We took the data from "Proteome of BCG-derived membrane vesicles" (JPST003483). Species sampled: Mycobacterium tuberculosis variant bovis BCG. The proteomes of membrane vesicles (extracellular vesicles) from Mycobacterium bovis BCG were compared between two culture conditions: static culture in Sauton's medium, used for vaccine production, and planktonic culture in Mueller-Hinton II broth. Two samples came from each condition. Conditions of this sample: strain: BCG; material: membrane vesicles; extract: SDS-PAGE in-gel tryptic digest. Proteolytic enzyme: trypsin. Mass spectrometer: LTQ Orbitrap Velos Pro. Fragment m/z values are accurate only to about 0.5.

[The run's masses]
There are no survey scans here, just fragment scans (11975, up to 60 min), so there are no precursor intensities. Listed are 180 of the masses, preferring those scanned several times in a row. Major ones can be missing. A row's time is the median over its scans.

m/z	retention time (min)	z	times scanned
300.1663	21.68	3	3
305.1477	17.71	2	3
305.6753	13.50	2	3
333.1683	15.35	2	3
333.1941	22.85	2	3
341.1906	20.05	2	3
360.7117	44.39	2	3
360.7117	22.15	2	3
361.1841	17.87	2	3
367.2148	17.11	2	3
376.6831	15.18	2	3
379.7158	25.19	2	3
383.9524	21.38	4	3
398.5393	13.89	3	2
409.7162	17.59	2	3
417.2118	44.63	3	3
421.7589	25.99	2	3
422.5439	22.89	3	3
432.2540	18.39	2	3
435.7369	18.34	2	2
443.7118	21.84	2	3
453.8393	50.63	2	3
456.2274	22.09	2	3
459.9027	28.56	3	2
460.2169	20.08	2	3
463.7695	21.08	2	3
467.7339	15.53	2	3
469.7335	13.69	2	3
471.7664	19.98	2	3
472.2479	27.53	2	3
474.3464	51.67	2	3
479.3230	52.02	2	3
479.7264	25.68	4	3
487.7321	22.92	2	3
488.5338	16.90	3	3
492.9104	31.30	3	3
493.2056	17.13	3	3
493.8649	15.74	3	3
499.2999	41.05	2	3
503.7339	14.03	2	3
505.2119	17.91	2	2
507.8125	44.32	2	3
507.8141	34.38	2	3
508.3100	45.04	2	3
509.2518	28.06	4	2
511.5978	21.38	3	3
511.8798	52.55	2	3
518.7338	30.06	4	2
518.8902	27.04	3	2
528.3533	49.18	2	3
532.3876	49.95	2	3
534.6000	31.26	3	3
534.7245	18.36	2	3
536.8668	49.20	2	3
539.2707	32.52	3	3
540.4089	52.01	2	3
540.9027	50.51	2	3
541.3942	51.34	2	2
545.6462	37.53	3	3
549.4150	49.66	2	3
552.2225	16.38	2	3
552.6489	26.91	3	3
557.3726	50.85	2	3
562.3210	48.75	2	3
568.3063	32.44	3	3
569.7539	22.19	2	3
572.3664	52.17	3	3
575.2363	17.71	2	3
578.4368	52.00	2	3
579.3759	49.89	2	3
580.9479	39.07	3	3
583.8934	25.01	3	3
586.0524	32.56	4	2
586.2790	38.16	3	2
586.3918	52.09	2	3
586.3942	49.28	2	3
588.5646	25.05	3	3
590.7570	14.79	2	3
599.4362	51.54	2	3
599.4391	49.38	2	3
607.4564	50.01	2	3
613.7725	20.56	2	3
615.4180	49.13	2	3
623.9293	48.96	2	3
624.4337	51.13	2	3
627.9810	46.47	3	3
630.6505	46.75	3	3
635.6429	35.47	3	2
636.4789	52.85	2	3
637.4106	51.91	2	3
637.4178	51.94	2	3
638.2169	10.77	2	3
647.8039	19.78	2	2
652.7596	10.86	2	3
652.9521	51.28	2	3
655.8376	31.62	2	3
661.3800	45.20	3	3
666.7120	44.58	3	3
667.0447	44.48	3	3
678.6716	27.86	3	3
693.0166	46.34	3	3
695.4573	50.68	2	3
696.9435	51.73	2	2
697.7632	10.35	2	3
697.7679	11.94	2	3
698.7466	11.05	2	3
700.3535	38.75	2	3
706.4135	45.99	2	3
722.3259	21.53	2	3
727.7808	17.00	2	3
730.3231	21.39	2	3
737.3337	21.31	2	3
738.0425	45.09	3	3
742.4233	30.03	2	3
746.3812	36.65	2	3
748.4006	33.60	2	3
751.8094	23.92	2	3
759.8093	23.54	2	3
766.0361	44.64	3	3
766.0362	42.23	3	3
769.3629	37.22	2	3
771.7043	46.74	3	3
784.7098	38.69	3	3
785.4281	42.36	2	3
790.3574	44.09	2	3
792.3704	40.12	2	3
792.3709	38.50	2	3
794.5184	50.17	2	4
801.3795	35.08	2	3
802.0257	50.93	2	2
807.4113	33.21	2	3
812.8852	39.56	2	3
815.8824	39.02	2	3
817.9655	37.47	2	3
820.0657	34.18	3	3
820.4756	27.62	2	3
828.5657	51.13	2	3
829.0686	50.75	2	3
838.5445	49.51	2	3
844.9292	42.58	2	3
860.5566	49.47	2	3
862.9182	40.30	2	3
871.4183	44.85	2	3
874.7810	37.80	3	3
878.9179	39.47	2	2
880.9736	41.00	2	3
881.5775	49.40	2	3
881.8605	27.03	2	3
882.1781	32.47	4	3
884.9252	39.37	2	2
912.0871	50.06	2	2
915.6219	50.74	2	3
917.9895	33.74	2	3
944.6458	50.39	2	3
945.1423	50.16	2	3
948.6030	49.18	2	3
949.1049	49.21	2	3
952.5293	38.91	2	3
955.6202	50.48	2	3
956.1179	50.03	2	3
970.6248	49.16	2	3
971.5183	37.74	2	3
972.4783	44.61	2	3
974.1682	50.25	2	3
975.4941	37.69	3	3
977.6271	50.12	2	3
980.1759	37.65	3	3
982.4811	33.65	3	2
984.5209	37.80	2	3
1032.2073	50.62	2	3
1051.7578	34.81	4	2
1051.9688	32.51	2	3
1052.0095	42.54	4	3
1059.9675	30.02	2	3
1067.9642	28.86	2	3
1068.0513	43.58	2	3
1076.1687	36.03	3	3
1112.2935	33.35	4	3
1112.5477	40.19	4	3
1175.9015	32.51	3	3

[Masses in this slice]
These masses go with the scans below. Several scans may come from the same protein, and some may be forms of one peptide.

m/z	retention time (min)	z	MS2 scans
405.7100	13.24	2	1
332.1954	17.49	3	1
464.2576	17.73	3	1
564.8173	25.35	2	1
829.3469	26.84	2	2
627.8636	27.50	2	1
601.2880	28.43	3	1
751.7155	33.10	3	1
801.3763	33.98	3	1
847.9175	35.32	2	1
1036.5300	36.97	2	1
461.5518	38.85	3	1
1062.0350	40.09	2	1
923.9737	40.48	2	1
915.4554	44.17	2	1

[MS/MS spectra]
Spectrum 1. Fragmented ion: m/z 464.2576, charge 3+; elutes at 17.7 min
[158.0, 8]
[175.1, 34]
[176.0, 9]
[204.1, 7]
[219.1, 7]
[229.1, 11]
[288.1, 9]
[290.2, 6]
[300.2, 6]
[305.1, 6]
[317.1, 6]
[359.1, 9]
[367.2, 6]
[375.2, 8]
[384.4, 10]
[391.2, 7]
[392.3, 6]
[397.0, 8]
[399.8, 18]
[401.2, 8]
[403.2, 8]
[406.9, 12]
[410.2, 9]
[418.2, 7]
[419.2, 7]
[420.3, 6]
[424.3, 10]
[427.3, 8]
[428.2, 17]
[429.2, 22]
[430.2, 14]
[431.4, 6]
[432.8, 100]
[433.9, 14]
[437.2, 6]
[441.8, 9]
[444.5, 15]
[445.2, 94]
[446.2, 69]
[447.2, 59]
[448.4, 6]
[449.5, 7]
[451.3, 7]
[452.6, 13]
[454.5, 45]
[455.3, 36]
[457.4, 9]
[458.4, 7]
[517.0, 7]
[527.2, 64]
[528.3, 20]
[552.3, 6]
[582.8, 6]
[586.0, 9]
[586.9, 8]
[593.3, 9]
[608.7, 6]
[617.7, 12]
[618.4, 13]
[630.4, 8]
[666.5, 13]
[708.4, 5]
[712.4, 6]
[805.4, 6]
Possible identities:
1) RPLPERDPAPSR, high, 90%
Protein: Galactose-1-phosphate uridylyltransferase (galT_1, A0A0E8VFI6)
Explained peaks:
432.8	b7²⁺
527.2	y5
175.1	y1
528.3	y5 M+1
399.8	y7²⁺
617.7	y11²⁺
359.1	y3
593.3	b5
375.2	b6²⁺
517.0	b9²⁺
367.2	b3

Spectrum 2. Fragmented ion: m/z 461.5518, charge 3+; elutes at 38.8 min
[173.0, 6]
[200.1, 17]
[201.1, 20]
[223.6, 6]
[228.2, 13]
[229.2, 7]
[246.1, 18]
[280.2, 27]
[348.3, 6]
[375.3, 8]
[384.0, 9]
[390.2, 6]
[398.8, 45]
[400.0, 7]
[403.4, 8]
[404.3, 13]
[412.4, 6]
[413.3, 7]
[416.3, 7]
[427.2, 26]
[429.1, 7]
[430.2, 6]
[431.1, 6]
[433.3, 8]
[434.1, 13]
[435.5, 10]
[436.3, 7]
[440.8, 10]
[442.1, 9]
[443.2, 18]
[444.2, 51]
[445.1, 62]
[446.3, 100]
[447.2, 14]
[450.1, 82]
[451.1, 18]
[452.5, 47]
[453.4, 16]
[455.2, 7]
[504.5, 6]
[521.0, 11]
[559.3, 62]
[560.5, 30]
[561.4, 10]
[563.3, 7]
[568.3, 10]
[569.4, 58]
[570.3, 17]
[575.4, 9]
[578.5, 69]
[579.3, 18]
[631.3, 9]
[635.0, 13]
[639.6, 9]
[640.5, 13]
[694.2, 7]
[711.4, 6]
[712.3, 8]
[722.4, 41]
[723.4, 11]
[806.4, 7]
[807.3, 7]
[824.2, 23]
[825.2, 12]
Possible identities:
1) NLDLDSIIAEVK and an iron(III) ion in place of three protons (+52.911 Da), position not fixed by the fragments, high, 90%
Protein: Keratin, type II cytoskeletal 2 epidermal (KRT2, P35908, Homo sapiens) (or a close relative), a common contaminant
Explained peaks:
446.3	y4
578.5	y10²⁺
559.3	y5
569.4	b10²⁺
560.5	y5 M+1
280.2	y5²⁺
824.2	b7
246.1	y2
200.1	a2
447.2	y4 M+1
228.2	b2
635.0	y11²⁺
825.2	b7 M+1
521.0	y9²⁺
375.3	y3
807.3	b7-NH3
694.2	b6-NH3
806.4	b7-H2O
223.6	y4²⁺

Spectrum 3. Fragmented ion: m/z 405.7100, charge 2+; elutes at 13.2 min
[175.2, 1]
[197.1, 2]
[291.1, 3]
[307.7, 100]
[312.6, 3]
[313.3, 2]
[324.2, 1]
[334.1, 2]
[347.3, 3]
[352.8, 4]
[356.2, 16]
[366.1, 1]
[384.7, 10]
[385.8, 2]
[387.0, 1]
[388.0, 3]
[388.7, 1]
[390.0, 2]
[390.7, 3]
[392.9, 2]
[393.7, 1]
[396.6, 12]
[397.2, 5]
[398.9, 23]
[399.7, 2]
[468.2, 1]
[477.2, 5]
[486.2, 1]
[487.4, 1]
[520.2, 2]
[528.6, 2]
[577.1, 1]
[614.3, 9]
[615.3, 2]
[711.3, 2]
Possible identities:
1) VPHGESGK, high, 95%
Protein: DNA-directed RNA polymerase subunit beta (rpoB, P9WGY9)
Explained peaks:
307.7	y6²⁺
356.2	y7²⁺
396.6	p-H2O²⁺
614.3	y6
477.2	y5
347.3	y7-H2O²⁺
291.1	y3
197.1	b2
615.3	y6 M+1
520.2	b5

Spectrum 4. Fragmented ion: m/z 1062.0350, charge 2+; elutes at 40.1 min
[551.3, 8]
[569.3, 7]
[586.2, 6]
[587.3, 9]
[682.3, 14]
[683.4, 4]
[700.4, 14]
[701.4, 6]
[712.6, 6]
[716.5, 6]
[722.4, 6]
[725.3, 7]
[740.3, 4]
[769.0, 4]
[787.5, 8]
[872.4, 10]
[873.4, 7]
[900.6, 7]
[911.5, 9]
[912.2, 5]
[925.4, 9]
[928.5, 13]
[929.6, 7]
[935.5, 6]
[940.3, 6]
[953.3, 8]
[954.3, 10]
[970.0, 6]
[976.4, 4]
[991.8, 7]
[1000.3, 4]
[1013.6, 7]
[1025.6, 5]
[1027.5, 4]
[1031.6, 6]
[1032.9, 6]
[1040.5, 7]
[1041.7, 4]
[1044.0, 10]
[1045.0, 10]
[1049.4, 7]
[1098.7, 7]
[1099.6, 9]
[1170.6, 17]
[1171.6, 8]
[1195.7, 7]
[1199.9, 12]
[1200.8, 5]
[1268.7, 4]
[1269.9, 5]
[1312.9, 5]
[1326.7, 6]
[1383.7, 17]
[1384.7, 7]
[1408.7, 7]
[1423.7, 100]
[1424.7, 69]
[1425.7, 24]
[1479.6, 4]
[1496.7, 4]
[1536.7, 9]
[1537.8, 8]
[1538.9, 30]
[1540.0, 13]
Possible identities:
1) TAELTALPGVAQVFC(+57.02)FENR, very high, 99%
Protein: Galactose-1-phosphate uridylyltransferase (galT_1, A0A0E8VFI6)
Explained peaks:
1423.7	y12
1424.7	y12 M+1
1170.6	y9
682.3	b7-H2O
700.4	b7
872.4	y6
1536.7	y13
911.5	y16²⁺
1099.6	y8
587.3	b6
1537.8	y13 M+1
1171.6	y9 M+1
569.3	b6-H2O
873.4	y6 M+1
725.3	y5
701.4	b7 M+1
1326.7	y11
935.5	b10-H2O
769.0	y13²⁺

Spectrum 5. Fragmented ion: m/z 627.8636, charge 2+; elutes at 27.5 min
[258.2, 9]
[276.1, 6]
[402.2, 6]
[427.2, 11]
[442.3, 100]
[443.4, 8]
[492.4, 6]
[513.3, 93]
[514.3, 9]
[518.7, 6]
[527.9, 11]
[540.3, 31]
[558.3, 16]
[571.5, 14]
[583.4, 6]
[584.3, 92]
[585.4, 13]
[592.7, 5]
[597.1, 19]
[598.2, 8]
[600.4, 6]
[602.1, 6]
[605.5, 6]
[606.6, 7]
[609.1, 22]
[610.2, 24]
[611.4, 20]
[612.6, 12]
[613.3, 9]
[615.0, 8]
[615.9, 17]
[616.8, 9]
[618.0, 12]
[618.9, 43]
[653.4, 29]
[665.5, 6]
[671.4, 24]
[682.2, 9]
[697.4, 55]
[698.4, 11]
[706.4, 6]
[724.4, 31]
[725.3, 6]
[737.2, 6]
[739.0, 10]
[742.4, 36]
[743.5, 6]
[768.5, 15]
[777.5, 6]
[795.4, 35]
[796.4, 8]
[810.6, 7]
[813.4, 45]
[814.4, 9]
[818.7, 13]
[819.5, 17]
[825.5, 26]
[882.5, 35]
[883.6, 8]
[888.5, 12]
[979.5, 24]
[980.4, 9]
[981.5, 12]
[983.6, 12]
Possible identities:
1) LSATGGALAAPIGR, very high, 99%
Protein: Peptidoglycan D,D-transpeptidase PbpA (pbpA, P9WKD1)
Explained peaks:
442.3	y4
513.3	y5
584.3	y6
697.4	y7
813.4	b10
618.9	p-H2O²⁺
742.4	b9
795.4	b10-H2O
882.5	y10
724.4	b9-H2O
540.3	b7-H2O
653.4	b8-H2O
825.5	y9
671.4	b8
558.3	b7
768.5	y8
571.5	y13²⁺
585.4	y6 M+1
983.6	y11
527.9	y12²⁺
698.4	y7 M+1
514.3	y5 M+1
814.4	b10 M+1
883.6	y10 M+1
796.4	b10-H2O M+1
443.4	y4 M+1
402.2	a5
743.5	b9 M+1
725.3	b9-H2O M+1
492.4	y11²⁺

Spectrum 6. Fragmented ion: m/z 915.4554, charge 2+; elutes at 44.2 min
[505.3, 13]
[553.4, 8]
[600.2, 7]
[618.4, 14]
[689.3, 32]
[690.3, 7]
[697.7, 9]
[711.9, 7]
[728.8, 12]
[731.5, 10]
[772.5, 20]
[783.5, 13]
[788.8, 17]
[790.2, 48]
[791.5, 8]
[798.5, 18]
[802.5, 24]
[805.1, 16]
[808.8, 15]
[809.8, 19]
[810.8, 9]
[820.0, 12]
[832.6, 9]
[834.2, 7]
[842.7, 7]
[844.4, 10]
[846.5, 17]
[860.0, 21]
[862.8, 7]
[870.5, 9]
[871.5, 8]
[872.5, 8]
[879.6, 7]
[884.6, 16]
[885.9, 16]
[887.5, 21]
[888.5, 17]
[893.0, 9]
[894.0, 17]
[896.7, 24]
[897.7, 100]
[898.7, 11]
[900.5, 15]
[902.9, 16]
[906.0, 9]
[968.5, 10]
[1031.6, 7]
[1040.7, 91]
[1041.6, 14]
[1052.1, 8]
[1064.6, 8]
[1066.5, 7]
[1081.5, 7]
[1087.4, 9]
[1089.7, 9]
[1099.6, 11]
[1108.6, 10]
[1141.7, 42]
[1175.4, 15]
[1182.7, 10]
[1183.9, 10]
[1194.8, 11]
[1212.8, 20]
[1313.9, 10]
Possible identities:
1) (-17.03)-QDYDLATPVIEDLLNK, high, 90%
Protein: Lipoprotein LprO (lprO, A0A2I7W2R2)
Explained peaks:
1040.7	y9
790.2	b7
1141.7	y10
689.3	b6
802.5	y14²⁺
887.5	b8
860.0	y15²⁺
1212.8	y11
618.4	b5
1041.6	y9 M+1
505.3	b4
1099.6	b10
968.5	b9-H2O
844.4	y7
731.5	y6
711.9	y13-H2O²⁺
690.3	b6 M+1
1081.5	b10-H2O

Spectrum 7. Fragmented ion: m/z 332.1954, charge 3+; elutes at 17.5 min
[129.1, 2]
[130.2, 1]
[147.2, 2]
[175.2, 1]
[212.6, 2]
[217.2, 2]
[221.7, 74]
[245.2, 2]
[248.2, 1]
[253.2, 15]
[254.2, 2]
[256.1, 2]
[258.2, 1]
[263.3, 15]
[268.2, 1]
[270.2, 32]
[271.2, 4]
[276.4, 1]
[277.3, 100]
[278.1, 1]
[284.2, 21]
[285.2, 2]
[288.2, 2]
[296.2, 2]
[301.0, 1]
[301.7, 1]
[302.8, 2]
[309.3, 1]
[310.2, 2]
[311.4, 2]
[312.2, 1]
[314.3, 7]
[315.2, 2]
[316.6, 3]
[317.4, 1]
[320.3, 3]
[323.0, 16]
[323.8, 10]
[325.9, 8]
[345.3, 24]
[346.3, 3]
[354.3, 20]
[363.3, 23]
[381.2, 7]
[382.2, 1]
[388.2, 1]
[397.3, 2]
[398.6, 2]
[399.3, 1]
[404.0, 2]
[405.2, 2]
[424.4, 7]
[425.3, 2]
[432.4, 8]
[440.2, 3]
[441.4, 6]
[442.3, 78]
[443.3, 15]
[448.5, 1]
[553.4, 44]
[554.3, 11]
Possible identities:
1) LRPGEPPTK, very high, 99%
Protein: DNA-directed RNA polymerase subunit beta (rpoB, P9WGY9)
Explained peaks:
277.3	b5²⁺
442.3	y4
221.7	y4²⁺
553.4	b5
270.2	b2
345.3	y3
363.3	y7²⁺
354.3	y7-H2O²⁺
443.3	y4 M+1
253.2	b2-NH3
554.3	b5 M+1
325.9	b6²⁺
432.4	y8-H2O²⁺
424.4	b4
441.4	y8²⁺
425.3	b4 M+1

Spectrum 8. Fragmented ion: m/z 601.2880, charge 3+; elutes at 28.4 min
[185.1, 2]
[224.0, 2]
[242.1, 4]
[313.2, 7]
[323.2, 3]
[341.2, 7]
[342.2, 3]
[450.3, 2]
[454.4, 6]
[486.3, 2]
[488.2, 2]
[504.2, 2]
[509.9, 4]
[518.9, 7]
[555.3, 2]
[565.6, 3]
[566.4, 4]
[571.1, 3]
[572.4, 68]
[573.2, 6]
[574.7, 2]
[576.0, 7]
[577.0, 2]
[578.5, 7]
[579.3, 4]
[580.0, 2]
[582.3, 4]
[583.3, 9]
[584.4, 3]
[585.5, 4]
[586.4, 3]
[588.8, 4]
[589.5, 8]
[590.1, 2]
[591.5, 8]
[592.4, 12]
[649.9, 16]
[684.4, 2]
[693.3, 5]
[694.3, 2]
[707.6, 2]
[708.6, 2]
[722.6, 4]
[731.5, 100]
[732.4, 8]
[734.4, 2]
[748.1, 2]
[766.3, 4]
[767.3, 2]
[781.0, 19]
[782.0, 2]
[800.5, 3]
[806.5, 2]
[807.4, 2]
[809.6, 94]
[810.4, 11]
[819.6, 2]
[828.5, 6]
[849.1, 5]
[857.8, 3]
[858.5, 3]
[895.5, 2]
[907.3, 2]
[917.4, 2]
Possible identities:
1) SPGVYFDETIDKSTDK, very high, 99%
Protein: DNA-directed RNA polymerase subunit beta (rpoB, P9WGY9)
Explained peaks:
731.5	y12²⁺
809.6	y14²⁺
572.4	y15³⁺
781.0	y13²⁺
649.9	y11²⁺
518.9	y9²⁺
341.2	b4
454.4	y8²⁺
828.5	b15²⁺
693.3	y6
242.1	b3
766.3	b7
323.2	b4-H2O
895.5	b8
185.1	b2
450.3	y4
224.0	b3-H2O
694.3	y6 M+1
767.3	b7 M+1

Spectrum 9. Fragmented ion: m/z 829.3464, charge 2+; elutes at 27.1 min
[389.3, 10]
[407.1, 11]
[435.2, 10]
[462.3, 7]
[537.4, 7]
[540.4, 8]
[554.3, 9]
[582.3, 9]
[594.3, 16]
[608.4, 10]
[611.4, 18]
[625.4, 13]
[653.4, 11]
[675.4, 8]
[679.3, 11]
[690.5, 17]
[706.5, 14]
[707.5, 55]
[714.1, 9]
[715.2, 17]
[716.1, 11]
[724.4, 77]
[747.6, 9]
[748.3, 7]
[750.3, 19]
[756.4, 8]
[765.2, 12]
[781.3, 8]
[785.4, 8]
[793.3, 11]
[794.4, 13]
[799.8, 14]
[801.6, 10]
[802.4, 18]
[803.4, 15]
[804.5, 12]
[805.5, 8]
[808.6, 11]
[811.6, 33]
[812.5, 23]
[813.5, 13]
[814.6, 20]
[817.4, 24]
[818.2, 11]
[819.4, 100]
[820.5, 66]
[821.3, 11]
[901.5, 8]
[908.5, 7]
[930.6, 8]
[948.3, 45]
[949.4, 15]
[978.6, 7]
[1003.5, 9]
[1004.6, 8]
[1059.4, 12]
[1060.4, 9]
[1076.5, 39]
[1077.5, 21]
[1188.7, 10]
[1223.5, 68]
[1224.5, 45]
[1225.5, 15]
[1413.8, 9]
Possible identities: no reliable match

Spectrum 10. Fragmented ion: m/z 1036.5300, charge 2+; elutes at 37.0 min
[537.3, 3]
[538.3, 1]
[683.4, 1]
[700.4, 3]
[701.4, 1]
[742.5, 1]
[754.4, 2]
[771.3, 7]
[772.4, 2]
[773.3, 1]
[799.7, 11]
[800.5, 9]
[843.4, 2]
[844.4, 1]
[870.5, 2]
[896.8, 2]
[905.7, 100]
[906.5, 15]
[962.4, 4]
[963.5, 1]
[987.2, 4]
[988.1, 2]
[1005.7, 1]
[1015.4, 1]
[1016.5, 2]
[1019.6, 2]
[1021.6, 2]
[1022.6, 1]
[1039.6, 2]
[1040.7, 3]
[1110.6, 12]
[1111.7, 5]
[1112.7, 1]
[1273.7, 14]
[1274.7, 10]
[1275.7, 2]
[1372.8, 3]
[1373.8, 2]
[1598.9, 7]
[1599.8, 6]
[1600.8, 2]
Possible identities:
1) VYPNPEVYAPVTGFYSLR, very high, 99%
Protein: Peptidoglycan D,D-transpeptidase PbpA (pbpA, P9WKD1)
Explained peaks:
905.7	y16²⁺
1273.7	y11
1110.6	y10
799.7	y14²⁺
1274.7	y11 M+1
1598.9	y14
771.3	a7
1599.8	y14 M+1
1111.7	y10 M+1
962.4	b8
987.2	y17²⁺
700.4	b6
1372.8	y12
843.4	y7
1039.6	y9
1016.5	b9-NH3
1373.8	y12 M+1
701.4	b6 M+1
963.5	b8 M+1
844.4	y7 M+1

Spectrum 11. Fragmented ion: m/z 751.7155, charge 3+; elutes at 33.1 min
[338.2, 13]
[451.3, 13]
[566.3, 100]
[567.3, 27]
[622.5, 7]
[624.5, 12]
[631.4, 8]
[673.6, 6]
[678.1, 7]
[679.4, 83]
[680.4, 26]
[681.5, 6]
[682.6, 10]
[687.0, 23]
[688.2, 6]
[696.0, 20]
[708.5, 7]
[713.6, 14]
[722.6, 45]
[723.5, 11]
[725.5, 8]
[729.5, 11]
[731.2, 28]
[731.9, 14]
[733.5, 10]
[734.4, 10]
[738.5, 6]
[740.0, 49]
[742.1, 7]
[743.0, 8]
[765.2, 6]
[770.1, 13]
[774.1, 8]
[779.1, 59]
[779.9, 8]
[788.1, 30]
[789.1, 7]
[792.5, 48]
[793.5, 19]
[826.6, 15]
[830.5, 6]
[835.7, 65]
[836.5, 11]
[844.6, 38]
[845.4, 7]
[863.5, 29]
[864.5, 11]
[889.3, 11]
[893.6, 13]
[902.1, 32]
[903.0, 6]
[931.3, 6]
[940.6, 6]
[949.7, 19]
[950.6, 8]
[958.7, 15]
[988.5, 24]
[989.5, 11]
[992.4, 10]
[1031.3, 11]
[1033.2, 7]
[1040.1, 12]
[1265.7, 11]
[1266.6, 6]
Possible identities:
1) STLEKDNTVGTDEALLDIYR, very high, 99%
Protein: DNA-directed RNA polymerase subunit beta (rpoB, P9WGY9)
Explained peaks:
566.3	y4
679.4	y5
835.7	b16-H2O²⁺
779.1	b15-H2O²⁺
792.5	y6
722.6	b14-H2O²⁺ or y19³⁺
844.6	b16²⁺
902.1	b17²⁺
788.1	b15²⁺
863.5	y7
731.2	b14²⁺
567.3	y4 M+1
680.4	y5 M+1
988.5	b9
687.0	b13-H2O²⁺
696.0	b13²⁺
793.5	y6 M+1
958.7	b18²⁺
451.3	y3
338.2	y2
1040.1	b19²⁺
624.5	y11-H2O²⁺
1265.7	y11
989.5	b9 M+1
889.3	b8
864.5	y7 M+1
992.4	y8
733.5	y13²⁺
631.4	b12²⁺
1033.2	y18²⁺
1266.6	y11 M+1

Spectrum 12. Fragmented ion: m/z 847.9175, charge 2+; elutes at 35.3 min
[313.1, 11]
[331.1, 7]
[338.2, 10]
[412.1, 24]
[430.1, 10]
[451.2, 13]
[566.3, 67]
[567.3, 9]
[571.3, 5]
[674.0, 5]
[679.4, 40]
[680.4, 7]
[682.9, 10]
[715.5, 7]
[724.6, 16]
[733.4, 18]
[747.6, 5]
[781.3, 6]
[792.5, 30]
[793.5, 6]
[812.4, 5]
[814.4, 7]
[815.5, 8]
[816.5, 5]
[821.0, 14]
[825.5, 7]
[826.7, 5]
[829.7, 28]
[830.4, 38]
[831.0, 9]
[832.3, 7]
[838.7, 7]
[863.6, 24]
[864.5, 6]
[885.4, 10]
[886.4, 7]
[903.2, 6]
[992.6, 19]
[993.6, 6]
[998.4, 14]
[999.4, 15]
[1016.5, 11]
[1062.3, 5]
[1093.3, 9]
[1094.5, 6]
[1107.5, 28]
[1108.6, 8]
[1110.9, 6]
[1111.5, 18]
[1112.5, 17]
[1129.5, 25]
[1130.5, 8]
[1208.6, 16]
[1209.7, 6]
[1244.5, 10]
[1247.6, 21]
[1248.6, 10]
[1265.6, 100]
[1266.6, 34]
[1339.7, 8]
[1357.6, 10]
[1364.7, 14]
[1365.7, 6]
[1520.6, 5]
Relative to scan 11, the neutral mass is about 558.30 Da lighter. The peaks in common include that scan's y3, y4, y5, y6, y7, y8, y11 and y13²⁺. Shifted by that mass: that scan's b8 to 331.1 (b3 here), b9 to 430.1 (b4 here).
Possible identities:
1) DNTVGTDEALLDIYR, very high, 99%
Protein: DNA-directed RNA polymerase subunit beta (rpoB, P9WGY9)
Explained peaks:
1265.6	y11
566.3	y4
679.4	y5
1266.6	y11 M+1
792.5	y6
1107.5	y9
1129.5	b11
863.6	y7
412.1	b4-H2O
1247.6	y11-H2O
992.6	y8
1111.5	b11-H2O
733.4	y13²⁺
724.6	y13-H2O²⁺
1208.6	y10
999.4	b10-NH3
998.4	b10-H2O
1364.7	y12
451.2	y3
313.1	b3-H2O
1016.5	b10
338.2	y2
1244.5	b12
430.1	b4
1357.6	b13
885.4	b9-H2O
682.9	y12²⁺
567.3	y4 M+1
1108.6	y9 M+1
1130.5	b11 M+1
1339.7	b13-H2O
814.4	b8-H2O
832.3	b8
331.1	b3
680.4	y5 M+1
864.5	y7 M+1
1365.7	y12 M+1
793.5	y6 M+1
1209.7	y10 M+1
993.6	y8 M+1
674.0	y12-H2O²⁺
1520.6	b14
571.3	b6-NH3

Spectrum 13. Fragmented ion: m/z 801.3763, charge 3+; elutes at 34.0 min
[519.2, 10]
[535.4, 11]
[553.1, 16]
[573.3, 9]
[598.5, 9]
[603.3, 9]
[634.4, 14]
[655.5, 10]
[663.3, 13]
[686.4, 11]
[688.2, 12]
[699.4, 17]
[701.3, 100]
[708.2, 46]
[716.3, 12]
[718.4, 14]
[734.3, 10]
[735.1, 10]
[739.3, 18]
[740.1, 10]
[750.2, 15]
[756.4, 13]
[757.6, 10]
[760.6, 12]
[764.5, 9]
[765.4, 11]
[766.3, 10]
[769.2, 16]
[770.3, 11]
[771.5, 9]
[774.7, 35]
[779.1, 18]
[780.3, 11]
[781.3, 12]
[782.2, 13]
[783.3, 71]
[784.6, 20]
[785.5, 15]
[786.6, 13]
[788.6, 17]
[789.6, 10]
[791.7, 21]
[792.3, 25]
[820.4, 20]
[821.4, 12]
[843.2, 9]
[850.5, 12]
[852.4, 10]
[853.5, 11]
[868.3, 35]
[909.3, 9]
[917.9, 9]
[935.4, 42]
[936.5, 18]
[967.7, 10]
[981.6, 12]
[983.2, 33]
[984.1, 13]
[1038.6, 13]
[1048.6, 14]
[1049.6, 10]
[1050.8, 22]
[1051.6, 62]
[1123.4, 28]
Possible identities: no reliable match

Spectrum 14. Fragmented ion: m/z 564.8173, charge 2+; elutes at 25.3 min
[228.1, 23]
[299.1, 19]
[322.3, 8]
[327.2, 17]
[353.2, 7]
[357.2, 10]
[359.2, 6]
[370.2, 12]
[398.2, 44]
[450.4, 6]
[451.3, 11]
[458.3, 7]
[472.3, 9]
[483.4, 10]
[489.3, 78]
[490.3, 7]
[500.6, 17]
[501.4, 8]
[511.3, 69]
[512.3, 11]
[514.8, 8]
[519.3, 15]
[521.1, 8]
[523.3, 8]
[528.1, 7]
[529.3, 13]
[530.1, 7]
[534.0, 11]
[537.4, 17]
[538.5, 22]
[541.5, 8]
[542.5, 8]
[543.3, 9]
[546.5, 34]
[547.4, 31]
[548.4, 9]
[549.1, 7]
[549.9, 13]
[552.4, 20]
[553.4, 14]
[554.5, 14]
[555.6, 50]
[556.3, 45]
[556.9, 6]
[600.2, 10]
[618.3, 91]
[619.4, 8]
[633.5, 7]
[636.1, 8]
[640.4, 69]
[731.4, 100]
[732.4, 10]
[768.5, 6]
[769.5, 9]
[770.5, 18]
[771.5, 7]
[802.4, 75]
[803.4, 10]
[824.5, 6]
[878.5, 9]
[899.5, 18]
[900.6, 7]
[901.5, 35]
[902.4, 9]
Possible identities:
1) GAVVALEPSTGK, very high, 99%
Protein: Peptidoglycan D,D-transpeptidase PbpA (pbpA, P9WKD1)
Explained peaks:
731.4	y7
618.3	y6
489.3	y5
802.4	y8
511.3	b6
640.4	b7
555.6	p-H2O²⁺
398.2	b5
901.5	y9
228.1	b3
299.1	a4
327.2	b4
370.2	a5
512.3	b6 M+1
451.3	y9²⁺
803.4	y8 M+1
732.4	y7 M+1
483.4	a6
902.4	y9 M+1
619.4	y6 M+1
490.3	y5 M+1
824.5	b9

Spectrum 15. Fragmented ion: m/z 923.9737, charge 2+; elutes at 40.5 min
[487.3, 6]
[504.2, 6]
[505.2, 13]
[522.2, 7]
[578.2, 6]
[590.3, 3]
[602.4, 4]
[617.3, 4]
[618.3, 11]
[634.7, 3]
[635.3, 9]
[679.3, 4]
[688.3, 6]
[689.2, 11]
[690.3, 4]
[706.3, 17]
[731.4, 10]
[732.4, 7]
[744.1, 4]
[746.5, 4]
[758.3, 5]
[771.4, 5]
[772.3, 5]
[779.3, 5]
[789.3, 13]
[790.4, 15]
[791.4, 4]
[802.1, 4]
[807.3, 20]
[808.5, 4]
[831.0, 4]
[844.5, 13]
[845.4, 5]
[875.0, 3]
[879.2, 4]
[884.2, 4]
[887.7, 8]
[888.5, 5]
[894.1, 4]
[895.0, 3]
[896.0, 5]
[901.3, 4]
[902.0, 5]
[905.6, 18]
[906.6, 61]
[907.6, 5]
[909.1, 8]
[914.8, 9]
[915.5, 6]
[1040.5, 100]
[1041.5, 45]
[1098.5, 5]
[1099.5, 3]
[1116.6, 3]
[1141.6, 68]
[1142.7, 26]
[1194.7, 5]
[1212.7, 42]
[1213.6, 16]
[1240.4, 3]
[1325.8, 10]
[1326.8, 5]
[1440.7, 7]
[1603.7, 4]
Relative to scan 6, this peptide measures about 17.04 Da heavier. Shared peaks include scan 6's y6, y7, y9, y10 and y11. Shifted by that mass: that scan's b4 to 522.2, b5 to 635.3, b6 to 706.3, b7 to 807.3, b10 to 1116.6.
Possible identities:
1) QDYDLATPVIEDLLNK, very high, 99%
Protein: Lipoprotein LprO (lprO, A0A2I7W2R2)
Explained peaks:
1040.5	y9
1141.6	y10
1041.5	y9 M+1
1212.7	y11
1142.7	y10 M+1
807.3	b7
706.3	b6
1213.6	y11 M+1
790.4	b7-NH3
789.3	b7-H2O
505.2	b4-NH3
844.5	y7
689.2	b6-NH3
618.3	b5-NH3
1325.8	y12
731.4	y6
914.8	p-H2O²⁺
635.3	b5
522.2	b4
1440.7	y13
504.2	b4-H2O
688.3	b6-H2O
487.3	y4
1194.7	y11-H2O
1098.5	b10-H2O
779.3	a7
1326.8	y12 M+1
845.4	y7 M+1
617.3	b5-H2O
690.3	b6-NH3 M+1
791.4	b7-NH3 M+1
602.4	y5
1116.6	b10

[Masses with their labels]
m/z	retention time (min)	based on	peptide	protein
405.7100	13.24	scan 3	VPHGESGK	rpoB
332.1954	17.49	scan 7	LRPGEPPTK	rpoB
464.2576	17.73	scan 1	RPLPERDPAPSR	Galactose-1-phosphate uridylyltransferase (A0A0E8VFI6)
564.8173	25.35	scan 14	GAVVALEPSTGK	pbpA
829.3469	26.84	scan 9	not assigned	-
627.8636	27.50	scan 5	LSATGGALAAPIGR	pbpA
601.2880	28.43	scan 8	SPGVYFDETIDKSTDK	rpoB
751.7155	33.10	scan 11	STLEKDNTVGTDEALLDIYR	rpoB
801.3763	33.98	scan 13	not assigned	-
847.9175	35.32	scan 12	DNTVGTDEALLDIYR	rpoB
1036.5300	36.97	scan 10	VYPNPEVYAPVTGFYSLR	pbpA
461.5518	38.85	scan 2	NLDLDSIIAEVK with an iron(III) ion in place of three protons (+52.911 Da) (unlocalised)	KRT2 of Homo sapiens (or a close relative), a contaminant
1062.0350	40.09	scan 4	TAELTALPGVAQVFC(+57.02)FENR	Galactose-1-phosphate uridylyltransferase (A0A0E8VFI6)
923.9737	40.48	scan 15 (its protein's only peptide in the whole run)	QDYDLATPVIEDLLNK	lprO (rests on one peptide)
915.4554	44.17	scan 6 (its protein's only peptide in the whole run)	(-17.03)-QDYDLATPVIEDLLNK	lprO (rests on one peptide)

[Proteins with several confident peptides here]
- Scans 1 and 4: 2 peptides of Galactose-1-phosphate uridylyltransferase (galT_1, A0A0E8VFI6). These scans cover residues 66-77 and 193-211 of its 231 residues.
- Scans 3, 7, 8, 11 and 12: 5 peptides of DNA-directed RNA polymerase subunit beta (rpoB, P9WGY9). These scans cover residues 182-197, 260-279, 281-289 and 839-846 of its 1178 residues.
- Scans 5, 10 and 14: 3 peptides of Peptidoglycan D,D-transpeptidase PbpA (pbpA, P9WKD1). These scans cover residues 77-94, 160-171 and 467-480 of its 491 residues.